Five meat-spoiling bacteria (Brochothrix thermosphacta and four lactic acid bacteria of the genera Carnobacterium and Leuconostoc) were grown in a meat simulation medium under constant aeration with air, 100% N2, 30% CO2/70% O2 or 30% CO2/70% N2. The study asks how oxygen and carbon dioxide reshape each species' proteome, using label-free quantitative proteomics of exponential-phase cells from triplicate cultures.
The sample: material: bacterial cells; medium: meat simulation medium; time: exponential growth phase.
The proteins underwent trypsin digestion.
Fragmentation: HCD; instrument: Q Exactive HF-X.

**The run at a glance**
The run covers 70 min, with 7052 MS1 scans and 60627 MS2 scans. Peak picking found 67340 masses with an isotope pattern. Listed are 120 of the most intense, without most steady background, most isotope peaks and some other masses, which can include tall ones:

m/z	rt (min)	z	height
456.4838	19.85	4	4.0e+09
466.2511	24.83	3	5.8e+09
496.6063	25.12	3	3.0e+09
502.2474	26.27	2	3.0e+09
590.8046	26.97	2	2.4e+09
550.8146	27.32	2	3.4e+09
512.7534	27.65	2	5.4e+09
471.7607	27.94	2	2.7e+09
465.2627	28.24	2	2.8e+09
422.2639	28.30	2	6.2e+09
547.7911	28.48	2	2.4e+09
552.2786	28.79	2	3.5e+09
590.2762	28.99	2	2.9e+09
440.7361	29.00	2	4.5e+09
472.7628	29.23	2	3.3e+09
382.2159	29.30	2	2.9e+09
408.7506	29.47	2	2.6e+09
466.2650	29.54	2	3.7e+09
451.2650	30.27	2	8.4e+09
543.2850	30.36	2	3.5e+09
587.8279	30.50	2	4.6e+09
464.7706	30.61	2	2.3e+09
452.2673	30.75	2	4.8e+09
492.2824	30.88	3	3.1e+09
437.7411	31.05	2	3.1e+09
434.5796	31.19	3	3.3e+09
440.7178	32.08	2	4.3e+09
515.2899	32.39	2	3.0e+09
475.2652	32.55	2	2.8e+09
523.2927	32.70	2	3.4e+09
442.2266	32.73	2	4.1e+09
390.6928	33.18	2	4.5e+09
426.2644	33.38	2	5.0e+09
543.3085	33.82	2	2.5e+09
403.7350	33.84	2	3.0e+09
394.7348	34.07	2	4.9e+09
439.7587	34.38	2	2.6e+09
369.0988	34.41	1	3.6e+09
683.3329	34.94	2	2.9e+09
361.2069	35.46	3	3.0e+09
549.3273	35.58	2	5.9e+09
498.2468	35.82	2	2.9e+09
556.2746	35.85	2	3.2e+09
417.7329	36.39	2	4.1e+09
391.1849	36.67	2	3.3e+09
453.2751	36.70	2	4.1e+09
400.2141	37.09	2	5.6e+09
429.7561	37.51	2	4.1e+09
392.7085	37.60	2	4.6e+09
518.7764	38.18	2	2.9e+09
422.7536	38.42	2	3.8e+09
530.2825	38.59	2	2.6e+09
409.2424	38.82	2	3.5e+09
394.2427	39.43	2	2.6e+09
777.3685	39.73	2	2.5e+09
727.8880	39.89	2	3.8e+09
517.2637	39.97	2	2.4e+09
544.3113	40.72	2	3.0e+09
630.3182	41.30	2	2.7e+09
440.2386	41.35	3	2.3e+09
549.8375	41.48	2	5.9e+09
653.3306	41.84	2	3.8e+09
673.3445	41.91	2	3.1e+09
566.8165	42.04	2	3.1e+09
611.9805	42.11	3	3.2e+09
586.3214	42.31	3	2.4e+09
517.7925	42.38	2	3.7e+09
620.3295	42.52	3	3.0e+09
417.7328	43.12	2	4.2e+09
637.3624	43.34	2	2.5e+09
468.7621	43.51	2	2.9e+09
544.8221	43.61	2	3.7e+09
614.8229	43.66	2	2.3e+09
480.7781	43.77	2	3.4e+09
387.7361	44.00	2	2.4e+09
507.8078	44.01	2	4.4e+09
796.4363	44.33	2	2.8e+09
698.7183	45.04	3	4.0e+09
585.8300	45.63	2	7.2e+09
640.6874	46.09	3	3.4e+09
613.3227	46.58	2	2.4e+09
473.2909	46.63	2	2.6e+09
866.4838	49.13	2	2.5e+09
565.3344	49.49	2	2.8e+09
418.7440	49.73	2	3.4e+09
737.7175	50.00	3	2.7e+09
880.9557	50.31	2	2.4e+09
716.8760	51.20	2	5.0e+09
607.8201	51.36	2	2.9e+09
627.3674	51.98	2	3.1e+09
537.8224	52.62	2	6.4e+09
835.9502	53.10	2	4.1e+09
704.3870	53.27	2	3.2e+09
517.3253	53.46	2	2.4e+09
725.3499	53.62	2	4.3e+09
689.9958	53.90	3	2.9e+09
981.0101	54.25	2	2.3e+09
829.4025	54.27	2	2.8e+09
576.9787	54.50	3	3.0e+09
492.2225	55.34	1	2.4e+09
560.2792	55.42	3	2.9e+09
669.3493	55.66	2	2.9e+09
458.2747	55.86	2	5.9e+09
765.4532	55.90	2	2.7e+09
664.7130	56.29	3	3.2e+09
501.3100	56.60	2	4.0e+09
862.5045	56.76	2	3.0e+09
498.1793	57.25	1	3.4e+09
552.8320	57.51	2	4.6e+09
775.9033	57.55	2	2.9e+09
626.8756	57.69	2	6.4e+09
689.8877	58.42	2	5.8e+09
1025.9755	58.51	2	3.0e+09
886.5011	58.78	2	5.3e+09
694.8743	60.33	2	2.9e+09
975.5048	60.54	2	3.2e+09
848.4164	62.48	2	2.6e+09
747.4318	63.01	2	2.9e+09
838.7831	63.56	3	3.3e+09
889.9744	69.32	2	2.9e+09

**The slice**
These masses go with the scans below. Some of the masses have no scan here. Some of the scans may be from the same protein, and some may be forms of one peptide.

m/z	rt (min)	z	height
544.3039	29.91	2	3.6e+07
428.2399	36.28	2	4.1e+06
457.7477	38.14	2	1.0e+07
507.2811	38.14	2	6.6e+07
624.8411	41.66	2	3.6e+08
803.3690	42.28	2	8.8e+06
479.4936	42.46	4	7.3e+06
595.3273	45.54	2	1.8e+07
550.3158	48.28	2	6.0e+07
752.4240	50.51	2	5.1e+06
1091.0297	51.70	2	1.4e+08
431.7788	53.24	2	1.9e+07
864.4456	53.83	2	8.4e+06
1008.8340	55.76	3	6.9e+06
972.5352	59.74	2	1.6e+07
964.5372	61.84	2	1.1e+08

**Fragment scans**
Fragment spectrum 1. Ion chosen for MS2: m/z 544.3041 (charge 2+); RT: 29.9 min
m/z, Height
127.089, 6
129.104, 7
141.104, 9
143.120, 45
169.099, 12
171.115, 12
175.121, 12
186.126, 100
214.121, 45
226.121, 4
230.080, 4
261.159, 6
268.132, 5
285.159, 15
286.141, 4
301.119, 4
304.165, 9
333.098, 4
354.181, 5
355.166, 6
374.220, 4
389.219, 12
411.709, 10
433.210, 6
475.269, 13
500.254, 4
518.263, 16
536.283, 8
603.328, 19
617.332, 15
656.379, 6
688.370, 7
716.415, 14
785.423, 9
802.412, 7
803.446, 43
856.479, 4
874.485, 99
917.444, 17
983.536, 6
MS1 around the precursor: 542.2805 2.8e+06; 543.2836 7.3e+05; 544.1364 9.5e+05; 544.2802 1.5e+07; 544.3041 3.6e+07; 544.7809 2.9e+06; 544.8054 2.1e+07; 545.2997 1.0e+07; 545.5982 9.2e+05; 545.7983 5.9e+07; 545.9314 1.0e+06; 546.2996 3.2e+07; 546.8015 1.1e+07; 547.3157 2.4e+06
Top hit: NVASLQTAQR, 0.99
Identified fragments: a(2) (186.126) | y(8) (874.485) | b(2) (214.121) | y(7) (803.446) | y(5) (603.328) | b(3) (285.159) | y(6) (716.415) | y(4) (475.269) | y(1) (175.121) | b(8) (785.423) | b(4)-NH3 (355.166) | b(4)-H2O (354.181) | b(3)-NH3 (268.132) | y(3) (374.220) | y(8)-H2O (856.479)
Probably co-isolated: GIDNAVEGANK (2+, m/z 544.28): b(2) (171.115) | y(2) (261.159) | b(3) (286.141) | y(4) (389.219) | y(5) (518.263) | y(6) (617.332) | y(7) (688.370) | y(8) (802.412) | y(9) (917.444)

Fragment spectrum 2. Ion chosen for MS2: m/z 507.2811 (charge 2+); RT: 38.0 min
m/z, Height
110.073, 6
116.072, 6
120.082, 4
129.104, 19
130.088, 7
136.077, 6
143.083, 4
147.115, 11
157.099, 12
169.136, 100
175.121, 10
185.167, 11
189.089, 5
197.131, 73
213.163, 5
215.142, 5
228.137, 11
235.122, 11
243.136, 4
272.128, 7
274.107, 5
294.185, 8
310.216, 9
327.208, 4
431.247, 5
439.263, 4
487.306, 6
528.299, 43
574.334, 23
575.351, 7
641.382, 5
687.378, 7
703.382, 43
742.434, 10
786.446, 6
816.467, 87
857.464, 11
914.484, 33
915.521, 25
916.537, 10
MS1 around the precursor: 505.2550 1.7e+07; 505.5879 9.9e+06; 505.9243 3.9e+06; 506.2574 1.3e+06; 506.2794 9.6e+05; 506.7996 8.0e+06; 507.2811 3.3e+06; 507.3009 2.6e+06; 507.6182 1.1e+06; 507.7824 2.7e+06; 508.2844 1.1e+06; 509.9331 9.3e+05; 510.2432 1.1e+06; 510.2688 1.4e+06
Top hit: VGDTLPHFK, 0.99
Identified fragments: y(4) (528.299) | y(8) (914.484) | a(2) (129.104) | b(2) (157.099) | y(1) (147.115) | y(7) (857.464) | y(6) (742.434) | y(2) (294.185) | b(3) (272.128) | y(1)-NH3 (130.088) | imm H (110.073) | y(5) (641.382) | int GDT (274.107) | y(3) (431.247) | imm F (120.082)
Probably co-isolated: PVIESAIQR (2+, m/z 506.80): y(1) (175.121) | b(2) (197.131) | b(3) (310.216) | b(4) (439.263) | y(4) (487.306) | y(5) (574.334) | y(6) (703.382) | y(7) (816.467)

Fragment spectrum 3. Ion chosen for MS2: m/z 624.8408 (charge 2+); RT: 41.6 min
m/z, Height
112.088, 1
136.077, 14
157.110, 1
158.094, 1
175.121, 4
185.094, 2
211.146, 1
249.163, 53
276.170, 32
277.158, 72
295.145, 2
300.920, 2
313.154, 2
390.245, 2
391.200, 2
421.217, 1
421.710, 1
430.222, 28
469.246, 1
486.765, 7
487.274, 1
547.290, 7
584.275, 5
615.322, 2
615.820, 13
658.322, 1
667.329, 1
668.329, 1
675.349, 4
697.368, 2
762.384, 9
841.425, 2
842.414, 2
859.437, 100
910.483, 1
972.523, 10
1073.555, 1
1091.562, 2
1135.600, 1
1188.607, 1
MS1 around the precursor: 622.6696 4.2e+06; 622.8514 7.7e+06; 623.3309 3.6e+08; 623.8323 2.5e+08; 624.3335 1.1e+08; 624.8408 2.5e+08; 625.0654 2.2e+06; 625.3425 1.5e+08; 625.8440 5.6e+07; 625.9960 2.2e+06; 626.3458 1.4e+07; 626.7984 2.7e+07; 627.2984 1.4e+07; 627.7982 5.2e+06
Top hit: LYIPSQGVDTR, 0.99
Identified fragments: y(8) (859.437) | b(2) (277.158) | a(2) (249.163) | y(2) (276.170) | y(8)^2 (430.222) | imm Y (136.077) | y(9) (972.523) | y(7) (762.384) | y(9)^2 (486.765) | y(5) (547.290) | int PSQGVD (584.275) | y(6) (675.349) | y(1) (175.121) | b(3) (390.245) | int PS (185.094) | y(8)-NH3 (842.414) | y(8)-H2O (841.425) | int PSQ-H2O (295.145) | int PSQ (313.154) | y(3) (391.200) | y(1)-H2O (157.110) | y(8)-H2O^2 (421.217) | y(8)-NH3^2 (421.710) | y(6)-NH3 (658.322) | int PSQGV (469.246) | imm R-NH3 (112.088) | int IP (211.146) | y(1)-NH3 (158.094)

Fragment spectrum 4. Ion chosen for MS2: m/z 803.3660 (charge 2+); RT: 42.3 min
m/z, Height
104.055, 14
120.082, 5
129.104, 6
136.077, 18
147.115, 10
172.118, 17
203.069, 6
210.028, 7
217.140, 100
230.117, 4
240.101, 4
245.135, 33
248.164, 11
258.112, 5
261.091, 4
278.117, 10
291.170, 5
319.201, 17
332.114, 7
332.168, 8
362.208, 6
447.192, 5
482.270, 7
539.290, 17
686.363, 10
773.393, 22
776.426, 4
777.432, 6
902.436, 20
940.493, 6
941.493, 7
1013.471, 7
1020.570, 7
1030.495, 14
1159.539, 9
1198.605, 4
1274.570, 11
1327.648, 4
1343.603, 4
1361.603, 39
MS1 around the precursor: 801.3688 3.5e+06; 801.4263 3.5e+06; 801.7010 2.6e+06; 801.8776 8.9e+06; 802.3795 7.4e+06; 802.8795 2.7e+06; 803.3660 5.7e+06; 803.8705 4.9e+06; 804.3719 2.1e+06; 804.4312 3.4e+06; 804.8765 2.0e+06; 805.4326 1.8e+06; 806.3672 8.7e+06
Top hit: MLSDEQESFGYATK, 0.99
Identified fragments: a(2) (217.140) | y(12) (1361.603) | b(2) (245.135) | y(7) (773.393) | y(8) (902.436) | imm Y (136.077) | y(5) (539.290) | y(3) (319.201) | imm M (104.055) | y(9) (1030.495) | y(2) (248.164) | y(11) (1274.570) | y(6) (686.363) | y(1) (147.115) | y(10) (1159.539) | b(3) (332.168) | int SDE (332.114) | y(9)-NH3 (1013.471) | y(4) (482.270) | y(1)-H2O (129.104) | int SD (203.069) | b(4) (447.192) | int EQ (258.112) | imm F (120.082) | y(12)-H2O (1343.603) | int EQ-CO (230.117) | int EQ-H2O (240.101)

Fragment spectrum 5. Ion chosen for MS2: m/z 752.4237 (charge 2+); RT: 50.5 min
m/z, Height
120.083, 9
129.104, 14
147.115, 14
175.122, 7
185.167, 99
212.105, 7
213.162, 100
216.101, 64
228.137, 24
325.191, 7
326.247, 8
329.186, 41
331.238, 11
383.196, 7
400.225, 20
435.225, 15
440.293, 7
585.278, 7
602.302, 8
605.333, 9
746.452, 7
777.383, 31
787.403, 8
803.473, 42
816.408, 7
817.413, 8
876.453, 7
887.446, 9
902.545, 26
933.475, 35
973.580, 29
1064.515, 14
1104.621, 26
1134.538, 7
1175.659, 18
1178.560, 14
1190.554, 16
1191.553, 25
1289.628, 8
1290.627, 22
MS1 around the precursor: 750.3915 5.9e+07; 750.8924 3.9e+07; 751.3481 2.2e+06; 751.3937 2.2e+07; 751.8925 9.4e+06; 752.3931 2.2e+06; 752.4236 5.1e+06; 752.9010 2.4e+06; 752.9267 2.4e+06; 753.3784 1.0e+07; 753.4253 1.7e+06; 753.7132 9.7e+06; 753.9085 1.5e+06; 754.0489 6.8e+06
Top hit: TNLAMAVGSQSIALK, 0.99
Identified fragments: b(2) (216.101) | y(8) (803.473) | b(3) (329.186) | y(10) (973.580) | y(11) (1104.621) | y(9) (902.545) | int AVG (228.137) | b(4) (400.225) | y(12) (1175.659) | y(1) (147.115) | y(1)-H2O (129.104) | y(3) (331.238) | b(6) (602.302) | y(7) (746.452) | b(4)-NH3 (383.196) | b(6)-NH3 (585.278)
Probably co-isolated: IVLNMGVGDAVSNSK (2+, m/z 752.41): b(2) (213.162) | b(3) (326.247) | y(4) (435.225) | b(4) (440.293) | y(6) (605.333) | y(8) (777.383) | y(9) (876.453) | y(10) (933.475) | y(11) (1064.515) | y(12) (1178.560)

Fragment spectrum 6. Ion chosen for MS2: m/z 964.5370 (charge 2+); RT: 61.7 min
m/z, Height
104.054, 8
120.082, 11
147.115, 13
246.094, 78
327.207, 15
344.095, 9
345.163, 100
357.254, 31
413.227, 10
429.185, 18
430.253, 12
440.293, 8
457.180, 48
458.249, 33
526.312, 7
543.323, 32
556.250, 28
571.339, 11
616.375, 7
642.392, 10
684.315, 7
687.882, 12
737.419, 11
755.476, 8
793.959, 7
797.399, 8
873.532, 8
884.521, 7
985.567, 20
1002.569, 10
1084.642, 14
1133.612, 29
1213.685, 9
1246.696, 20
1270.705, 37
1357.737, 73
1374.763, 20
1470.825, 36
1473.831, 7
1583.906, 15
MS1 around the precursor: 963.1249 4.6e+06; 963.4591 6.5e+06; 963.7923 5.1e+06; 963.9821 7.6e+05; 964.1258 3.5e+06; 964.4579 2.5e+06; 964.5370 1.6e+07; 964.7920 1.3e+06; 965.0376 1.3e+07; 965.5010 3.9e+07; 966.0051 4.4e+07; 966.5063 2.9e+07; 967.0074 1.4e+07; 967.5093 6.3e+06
Top hit: MNVLLSGEVTELVGEPLK, 0.99
Identified fragments: b(3) (345.163) | b(2) (246.094) | y(13) (1357.737) | y(12) (1270.705) | y(14) (1470.825) | b(4) (458.249) | y(5) (543.323) | y(3) (357.254) | y(9) (985.567) | y(15) (1583.906) | int NVL (327.207) | y(10) (1084.642) | y(1) (147.115) | a(4) (430.253) | b(5) (571.339) | y(6) (642.392) | y(11) (1213.685) | int NVLL (440.293) | imm M (104.054) | y(7) (755.476) | y(8) (884.521)

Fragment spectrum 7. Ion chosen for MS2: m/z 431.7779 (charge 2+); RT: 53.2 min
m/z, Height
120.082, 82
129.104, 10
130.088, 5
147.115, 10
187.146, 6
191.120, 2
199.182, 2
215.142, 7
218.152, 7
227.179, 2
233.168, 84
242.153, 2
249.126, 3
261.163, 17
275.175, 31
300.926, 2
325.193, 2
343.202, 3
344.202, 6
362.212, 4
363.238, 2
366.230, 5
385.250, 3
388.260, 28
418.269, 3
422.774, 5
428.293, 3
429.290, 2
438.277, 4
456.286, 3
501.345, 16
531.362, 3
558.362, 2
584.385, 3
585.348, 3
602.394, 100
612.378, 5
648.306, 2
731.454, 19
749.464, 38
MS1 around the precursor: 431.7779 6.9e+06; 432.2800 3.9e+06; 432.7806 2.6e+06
Top hit: LFTLLGAK, 0.99
Identified fragments: y(6) (602.394) | a(2) (233.168) | imm F (120.082) | y(7) (749.464) | y(3) (275.175) | y(4) (388.260) | y(7)-H2O (731.454) | b(2) (261.163) | y(5) (501.345) | y(1) (147.115) | y(1)-H2O (129.104) | int TL (215.142) | y(2) (218.152) | int TL-CO (187.146) | b(3)-H2O (344.202) | y(7)-H2O^2 (366.230) | y(1)-NH3 (130.088) | prec-H2O^2 (422.774) | b(3) (362.212) | int TLLG (385.250) | y(6)-H2O (584.385) | int FT (249.126) | int LL-CO (199.182) | int LL (227.179) | int LGA (242.153)

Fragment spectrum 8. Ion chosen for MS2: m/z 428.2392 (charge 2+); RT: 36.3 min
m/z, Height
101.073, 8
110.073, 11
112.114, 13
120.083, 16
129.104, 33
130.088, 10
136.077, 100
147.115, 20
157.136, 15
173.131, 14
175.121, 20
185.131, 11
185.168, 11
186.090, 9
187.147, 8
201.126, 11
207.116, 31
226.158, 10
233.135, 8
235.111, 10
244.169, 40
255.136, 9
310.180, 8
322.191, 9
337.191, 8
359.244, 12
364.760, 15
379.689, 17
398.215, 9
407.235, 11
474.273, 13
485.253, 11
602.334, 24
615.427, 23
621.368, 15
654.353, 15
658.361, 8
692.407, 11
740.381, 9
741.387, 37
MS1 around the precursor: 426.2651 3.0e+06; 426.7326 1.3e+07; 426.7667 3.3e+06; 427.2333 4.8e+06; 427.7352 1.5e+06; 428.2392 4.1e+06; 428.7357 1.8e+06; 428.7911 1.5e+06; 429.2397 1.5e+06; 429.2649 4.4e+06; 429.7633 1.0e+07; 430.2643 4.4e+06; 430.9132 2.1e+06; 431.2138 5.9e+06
Top hit: YATLYPK, 0.98
Identified fragments: imm Y (136.077) | y(2) (244.169) | y(1)-H2O (129.104) | a(2) (207.116) | y(1) (147.115) | y(5) (621.368) | y(3) (407.235) | y(6) (692.407) | y(1)-NH3 (130.088) | b(2) (235.111) | y(2)-H2O (226.158)

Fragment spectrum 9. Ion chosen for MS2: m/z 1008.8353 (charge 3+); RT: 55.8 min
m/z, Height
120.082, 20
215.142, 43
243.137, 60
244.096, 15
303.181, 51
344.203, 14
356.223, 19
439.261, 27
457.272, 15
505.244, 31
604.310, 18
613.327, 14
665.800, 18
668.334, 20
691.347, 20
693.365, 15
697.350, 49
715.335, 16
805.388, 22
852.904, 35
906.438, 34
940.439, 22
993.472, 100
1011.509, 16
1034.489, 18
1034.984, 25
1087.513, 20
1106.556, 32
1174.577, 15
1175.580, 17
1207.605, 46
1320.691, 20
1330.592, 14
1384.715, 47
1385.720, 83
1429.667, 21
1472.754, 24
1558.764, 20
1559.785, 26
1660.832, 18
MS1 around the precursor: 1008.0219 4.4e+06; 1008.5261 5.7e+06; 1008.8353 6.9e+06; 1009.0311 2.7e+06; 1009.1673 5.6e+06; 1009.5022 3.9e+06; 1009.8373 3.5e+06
Top hit: HFNQAVDQFQDVQFLTISTNSVSDQR, 0.99
Identified fragments: y(9) (993.472) | y(2) (303.181) | b(6) (697.350) | y(11) (1207.605) | int LT (215.142) | b(14)^2 (852.904) | y(8) (906.438) | y(10) (1106.556) | y(4) (505.244) | y(7) (805.388) | b(8) (940.439) | b(12) (1429.667) | imm F (120.082) | b(9) (1087.513) | y(6) (691.347) | y(12) (1320.691) | y(5) (604.310) | b(11)^2 (665.800) | b(12)^2 (715.335) | int DQ (244.096) | b(11) (1330.592)
Probably co-isolated: ELLTSSPIYTEIYETQK (2+, m/z 1008.03): b(2) (243.137) | b(3) (356.223) | b(4) (457.272) | y(5) (668.334) | y(8) (1011.509) | y(9) (1174.577) | y(11) (1384.715)

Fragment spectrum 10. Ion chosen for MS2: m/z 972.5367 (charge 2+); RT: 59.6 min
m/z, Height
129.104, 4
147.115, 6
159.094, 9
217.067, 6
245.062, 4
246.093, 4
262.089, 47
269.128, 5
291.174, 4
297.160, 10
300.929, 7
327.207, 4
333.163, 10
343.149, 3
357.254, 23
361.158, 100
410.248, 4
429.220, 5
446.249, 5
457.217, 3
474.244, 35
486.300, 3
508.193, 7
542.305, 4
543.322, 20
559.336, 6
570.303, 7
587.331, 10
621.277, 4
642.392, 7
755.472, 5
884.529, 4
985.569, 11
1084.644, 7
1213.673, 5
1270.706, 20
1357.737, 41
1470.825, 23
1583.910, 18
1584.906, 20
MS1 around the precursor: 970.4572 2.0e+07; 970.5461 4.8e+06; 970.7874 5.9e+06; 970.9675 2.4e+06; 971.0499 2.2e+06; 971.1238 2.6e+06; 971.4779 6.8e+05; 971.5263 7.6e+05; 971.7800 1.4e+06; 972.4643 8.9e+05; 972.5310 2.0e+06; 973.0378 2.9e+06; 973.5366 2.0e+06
Against scan 6, the neutral mass is about 16.00 Da heavier. The peaks in common include that scan's y(7), y(9), y(10), y(11), y(12), y(13), y(14) and y(15). Moved by the same mass: scan 6's b(2) to 262.089, b(3) to 361.158, b(4) to 474.244, b(5) to 587.331.
Top hit: M[+15.9949]NVLLSGEVTELVGEPLK, 0.99
Identified fragments: b(3) (361.158) | b(2) (262.089) | y(13) (1357.737) | b(4) (474.244) | y(14) (1470.825) | y(3) (357.254) | y(12) (1270.706) | y(15) isotope (1584.906) | y(5) (543.322) | y(15) (1583.910) | y(9) (985.569) | a(3) (333.163) | b(3)-CH4SO (297.160) | b(5) (587.331) | b(5)-NH3 (570.303) | y(6) (642.392) | y(10) (1084.644) | y(1) (147.115) | a(5) (559.336) | a(4) (446.249) | y(11) (1213.673) | y(7) (755.472) | int NVL (327.207) | b(4)-CH4SO (410.248) | b(2)-NH3 (245.062) | y(1)-H2O (129.104) | b(4)-NH3 (457.217) | y(4) (486.300) | b(3)-H2O (343.149)

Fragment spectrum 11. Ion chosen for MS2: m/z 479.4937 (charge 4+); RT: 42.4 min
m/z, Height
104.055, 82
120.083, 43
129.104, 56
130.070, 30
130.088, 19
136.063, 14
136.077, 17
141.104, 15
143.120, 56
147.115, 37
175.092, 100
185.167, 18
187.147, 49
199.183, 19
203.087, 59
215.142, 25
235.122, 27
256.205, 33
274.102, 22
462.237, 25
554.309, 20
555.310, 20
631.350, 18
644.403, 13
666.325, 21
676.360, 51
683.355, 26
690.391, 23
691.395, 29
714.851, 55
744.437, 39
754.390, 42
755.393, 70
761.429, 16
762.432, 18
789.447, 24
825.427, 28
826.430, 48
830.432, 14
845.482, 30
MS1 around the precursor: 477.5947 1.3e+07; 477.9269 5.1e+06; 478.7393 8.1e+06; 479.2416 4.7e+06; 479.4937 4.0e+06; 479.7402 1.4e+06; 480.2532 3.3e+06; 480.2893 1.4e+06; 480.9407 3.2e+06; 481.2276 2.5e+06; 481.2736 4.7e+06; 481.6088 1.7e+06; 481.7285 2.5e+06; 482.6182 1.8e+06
Top hit: VGDTLPHFKLEDENGDK with an M+1 precursor, 0.60; else something else, 0.40
Identified fragments: a(2) (129.104) | y(12)^2 (714.851) | imm F (120.083) | y(1) (147.115) | y(11)^2 (666.325) | y(1)-NH3 (130.088)

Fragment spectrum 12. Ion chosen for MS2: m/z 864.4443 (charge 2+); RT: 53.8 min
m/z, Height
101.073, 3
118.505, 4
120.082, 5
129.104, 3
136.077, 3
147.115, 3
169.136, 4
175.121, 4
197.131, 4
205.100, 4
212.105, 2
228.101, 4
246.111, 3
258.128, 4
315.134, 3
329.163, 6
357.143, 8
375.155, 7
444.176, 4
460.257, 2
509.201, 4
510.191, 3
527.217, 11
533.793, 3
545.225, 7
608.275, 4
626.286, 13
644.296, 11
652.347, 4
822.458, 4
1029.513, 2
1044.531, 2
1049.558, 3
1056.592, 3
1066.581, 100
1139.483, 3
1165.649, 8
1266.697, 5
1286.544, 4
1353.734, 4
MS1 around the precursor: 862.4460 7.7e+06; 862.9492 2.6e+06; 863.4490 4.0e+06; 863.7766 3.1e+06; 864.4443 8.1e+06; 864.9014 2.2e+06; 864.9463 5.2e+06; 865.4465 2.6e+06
Top hit: SGTESTVPFGLYNSIR, 0.99
Identified fragments: y(9) (1066.581) | b(7)-H2O (644.296) | y(10) (1165.649) | b(4)-H2O (357.143) | b(6)-H2O (545.225) | b(4) (375.155) | imm F (120.082) | y(11) (1266.697) | y(12) (1353.734) | y(1) (175.121) | int VP (197.131) | int VP-CO (169.136) | y(7) (822.458) | b(3)-H2O (228.101) | b(5)-H2O (444.176) | int FG (205.100) | y(5) (652.347) | imm Y (136.077) | b(3) (246.111) | y(9)-NH3 (1049.558) | y(9)^2 (533.793)

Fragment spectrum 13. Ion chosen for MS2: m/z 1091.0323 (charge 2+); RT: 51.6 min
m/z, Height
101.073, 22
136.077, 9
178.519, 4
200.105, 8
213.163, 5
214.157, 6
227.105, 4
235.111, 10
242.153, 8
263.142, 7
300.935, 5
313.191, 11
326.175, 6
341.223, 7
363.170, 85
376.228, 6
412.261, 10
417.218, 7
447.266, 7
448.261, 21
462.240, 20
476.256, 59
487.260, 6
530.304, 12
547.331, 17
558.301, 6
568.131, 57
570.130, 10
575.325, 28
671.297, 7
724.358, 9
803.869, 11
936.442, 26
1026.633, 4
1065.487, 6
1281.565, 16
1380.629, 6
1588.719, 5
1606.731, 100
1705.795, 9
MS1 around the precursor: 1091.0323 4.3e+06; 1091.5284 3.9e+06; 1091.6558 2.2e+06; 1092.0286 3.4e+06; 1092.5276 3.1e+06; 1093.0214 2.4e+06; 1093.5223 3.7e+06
Top hit: YAQIVPEVSEEPDYDDALK, 0.99
Identified fragments: y(14) (1606.731) | b(3) (363.170) | b(4) (476.256) | b(5) (575.325) | y(8) (936.442) | imm Q (101.073) | a(4) (448.261) | a(5) (547.331) | y(11) (1281.565) | int AQI (313.191) | y(14)^2 (803.869) | int AQIV (412.261) | b(2) (235.111) | imm Y (136.077) | y(15) (1705.795) | y(6) (724.358) | int QI (242.153) | int AQ (200.105) | int PEVSEE (671.297) | int QIV (341.223) | y(9) (1065.487) | int QI-CO (214.157) | b(5)-NH3 (558.301) | y(12) (1380.629) | int VPE (326.175) | int IV (213.163) | y(14)-H2O (1588.719) | int PE (227.105)

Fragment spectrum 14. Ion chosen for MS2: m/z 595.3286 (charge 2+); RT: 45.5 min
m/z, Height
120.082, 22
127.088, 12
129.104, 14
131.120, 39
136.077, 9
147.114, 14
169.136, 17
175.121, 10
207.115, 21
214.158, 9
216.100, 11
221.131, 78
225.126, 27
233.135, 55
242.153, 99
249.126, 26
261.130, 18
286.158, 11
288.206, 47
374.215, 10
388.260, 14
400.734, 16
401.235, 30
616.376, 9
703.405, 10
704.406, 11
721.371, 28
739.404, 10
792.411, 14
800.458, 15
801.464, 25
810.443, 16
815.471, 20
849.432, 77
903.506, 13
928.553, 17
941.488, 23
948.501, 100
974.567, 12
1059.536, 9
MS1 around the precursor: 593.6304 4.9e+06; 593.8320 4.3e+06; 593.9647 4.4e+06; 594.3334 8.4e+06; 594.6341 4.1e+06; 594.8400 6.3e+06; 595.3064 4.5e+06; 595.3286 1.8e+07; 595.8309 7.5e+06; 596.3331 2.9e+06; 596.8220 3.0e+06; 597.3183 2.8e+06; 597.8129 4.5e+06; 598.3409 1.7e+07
Top hit: LQVGAGFNDIR, 0.99
Identified fragments: y(9) (948.501) | b(2) (242.153) | y(8) (849.432) | y(2) (288.206) | y(6) (721.371) | b(2)-NH3 (225.126) | imm F (120.082) | y(7) (792.411) | y(1) (175.121) | y(10)-NH3 (1059.536) | a(2) (214.158)

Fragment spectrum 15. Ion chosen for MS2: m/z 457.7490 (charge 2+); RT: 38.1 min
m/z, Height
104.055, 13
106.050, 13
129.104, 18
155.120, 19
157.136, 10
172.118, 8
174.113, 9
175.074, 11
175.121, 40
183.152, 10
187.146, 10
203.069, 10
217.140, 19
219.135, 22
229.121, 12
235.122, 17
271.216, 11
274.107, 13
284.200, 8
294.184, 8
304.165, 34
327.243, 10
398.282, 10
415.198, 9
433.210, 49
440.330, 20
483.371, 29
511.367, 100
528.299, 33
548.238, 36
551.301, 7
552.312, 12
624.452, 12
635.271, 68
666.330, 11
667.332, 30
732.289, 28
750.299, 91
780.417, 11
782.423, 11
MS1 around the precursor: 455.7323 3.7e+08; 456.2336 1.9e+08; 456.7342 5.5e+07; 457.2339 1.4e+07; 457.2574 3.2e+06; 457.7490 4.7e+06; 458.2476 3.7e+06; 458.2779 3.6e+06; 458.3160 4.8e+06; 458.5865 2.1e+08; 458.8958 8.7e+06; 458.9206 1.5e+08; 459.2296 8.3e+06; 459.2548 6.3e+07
Top hit: no confident match

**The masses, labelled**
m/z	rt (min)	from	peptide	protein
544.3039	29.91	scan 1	NVASLQTAQR	fni
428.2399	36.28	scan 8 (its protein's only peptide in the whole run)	YATLYPK	Alpha/beta hydrolase (A0AB35FY80) (rests on one peptide)
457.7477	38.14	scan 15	unknown	-
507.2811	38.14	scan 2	VGDTLPHFK	tpx
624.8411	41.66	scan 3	LYIPSQGVDTR	tpx
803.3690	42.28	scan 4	MLSDEQESFGYATK	tpx
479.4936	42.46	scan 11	VGDTLPHFKLEDENGDK with an M+1 precursor (uncertain)	tpx, if the peptide is right
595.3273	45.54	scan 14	LQVGAGFNDIR	fni
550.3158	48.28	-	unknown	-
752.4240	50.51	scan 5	TNLAMAVGSQSIALK	fni
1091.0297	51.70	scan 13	YAQIVPEVSEEPDYDDALK	tpx
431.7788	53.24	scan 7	LFTLLGAK	fni
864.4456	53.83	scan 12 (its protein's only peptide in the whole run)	SGTESTVPFGLYNSIR	plsY (rests on one peptide)
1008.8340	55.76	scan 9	HFNQAVDQFQDVQFLTISTNSVSDQR	tpx
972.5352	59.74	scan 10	M[+15.9949]NVLLSGEVTELVGEPLK	tpx
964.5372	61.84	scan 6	MNVLLSGEVTELVGEPLK	tpx

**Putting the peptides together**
- Scans 1, 5, 7 and 14: 4 peptides of Isopentenyl-diphosphate delta-isomerase (fni, A0AB35FYX6). These scans cover residues 27-37, 92-106 and 316-333 of its 351 residues.
- Scans 2, 3, 4, 6, 9, 10 and 13: 6 peptides of Thiol peroxidase (tpx, A0ABS7V264). These scans cover residues 1-27, 65-90, 103-127 and 140-158 of its 165 residues. Scan 11 may belong here too.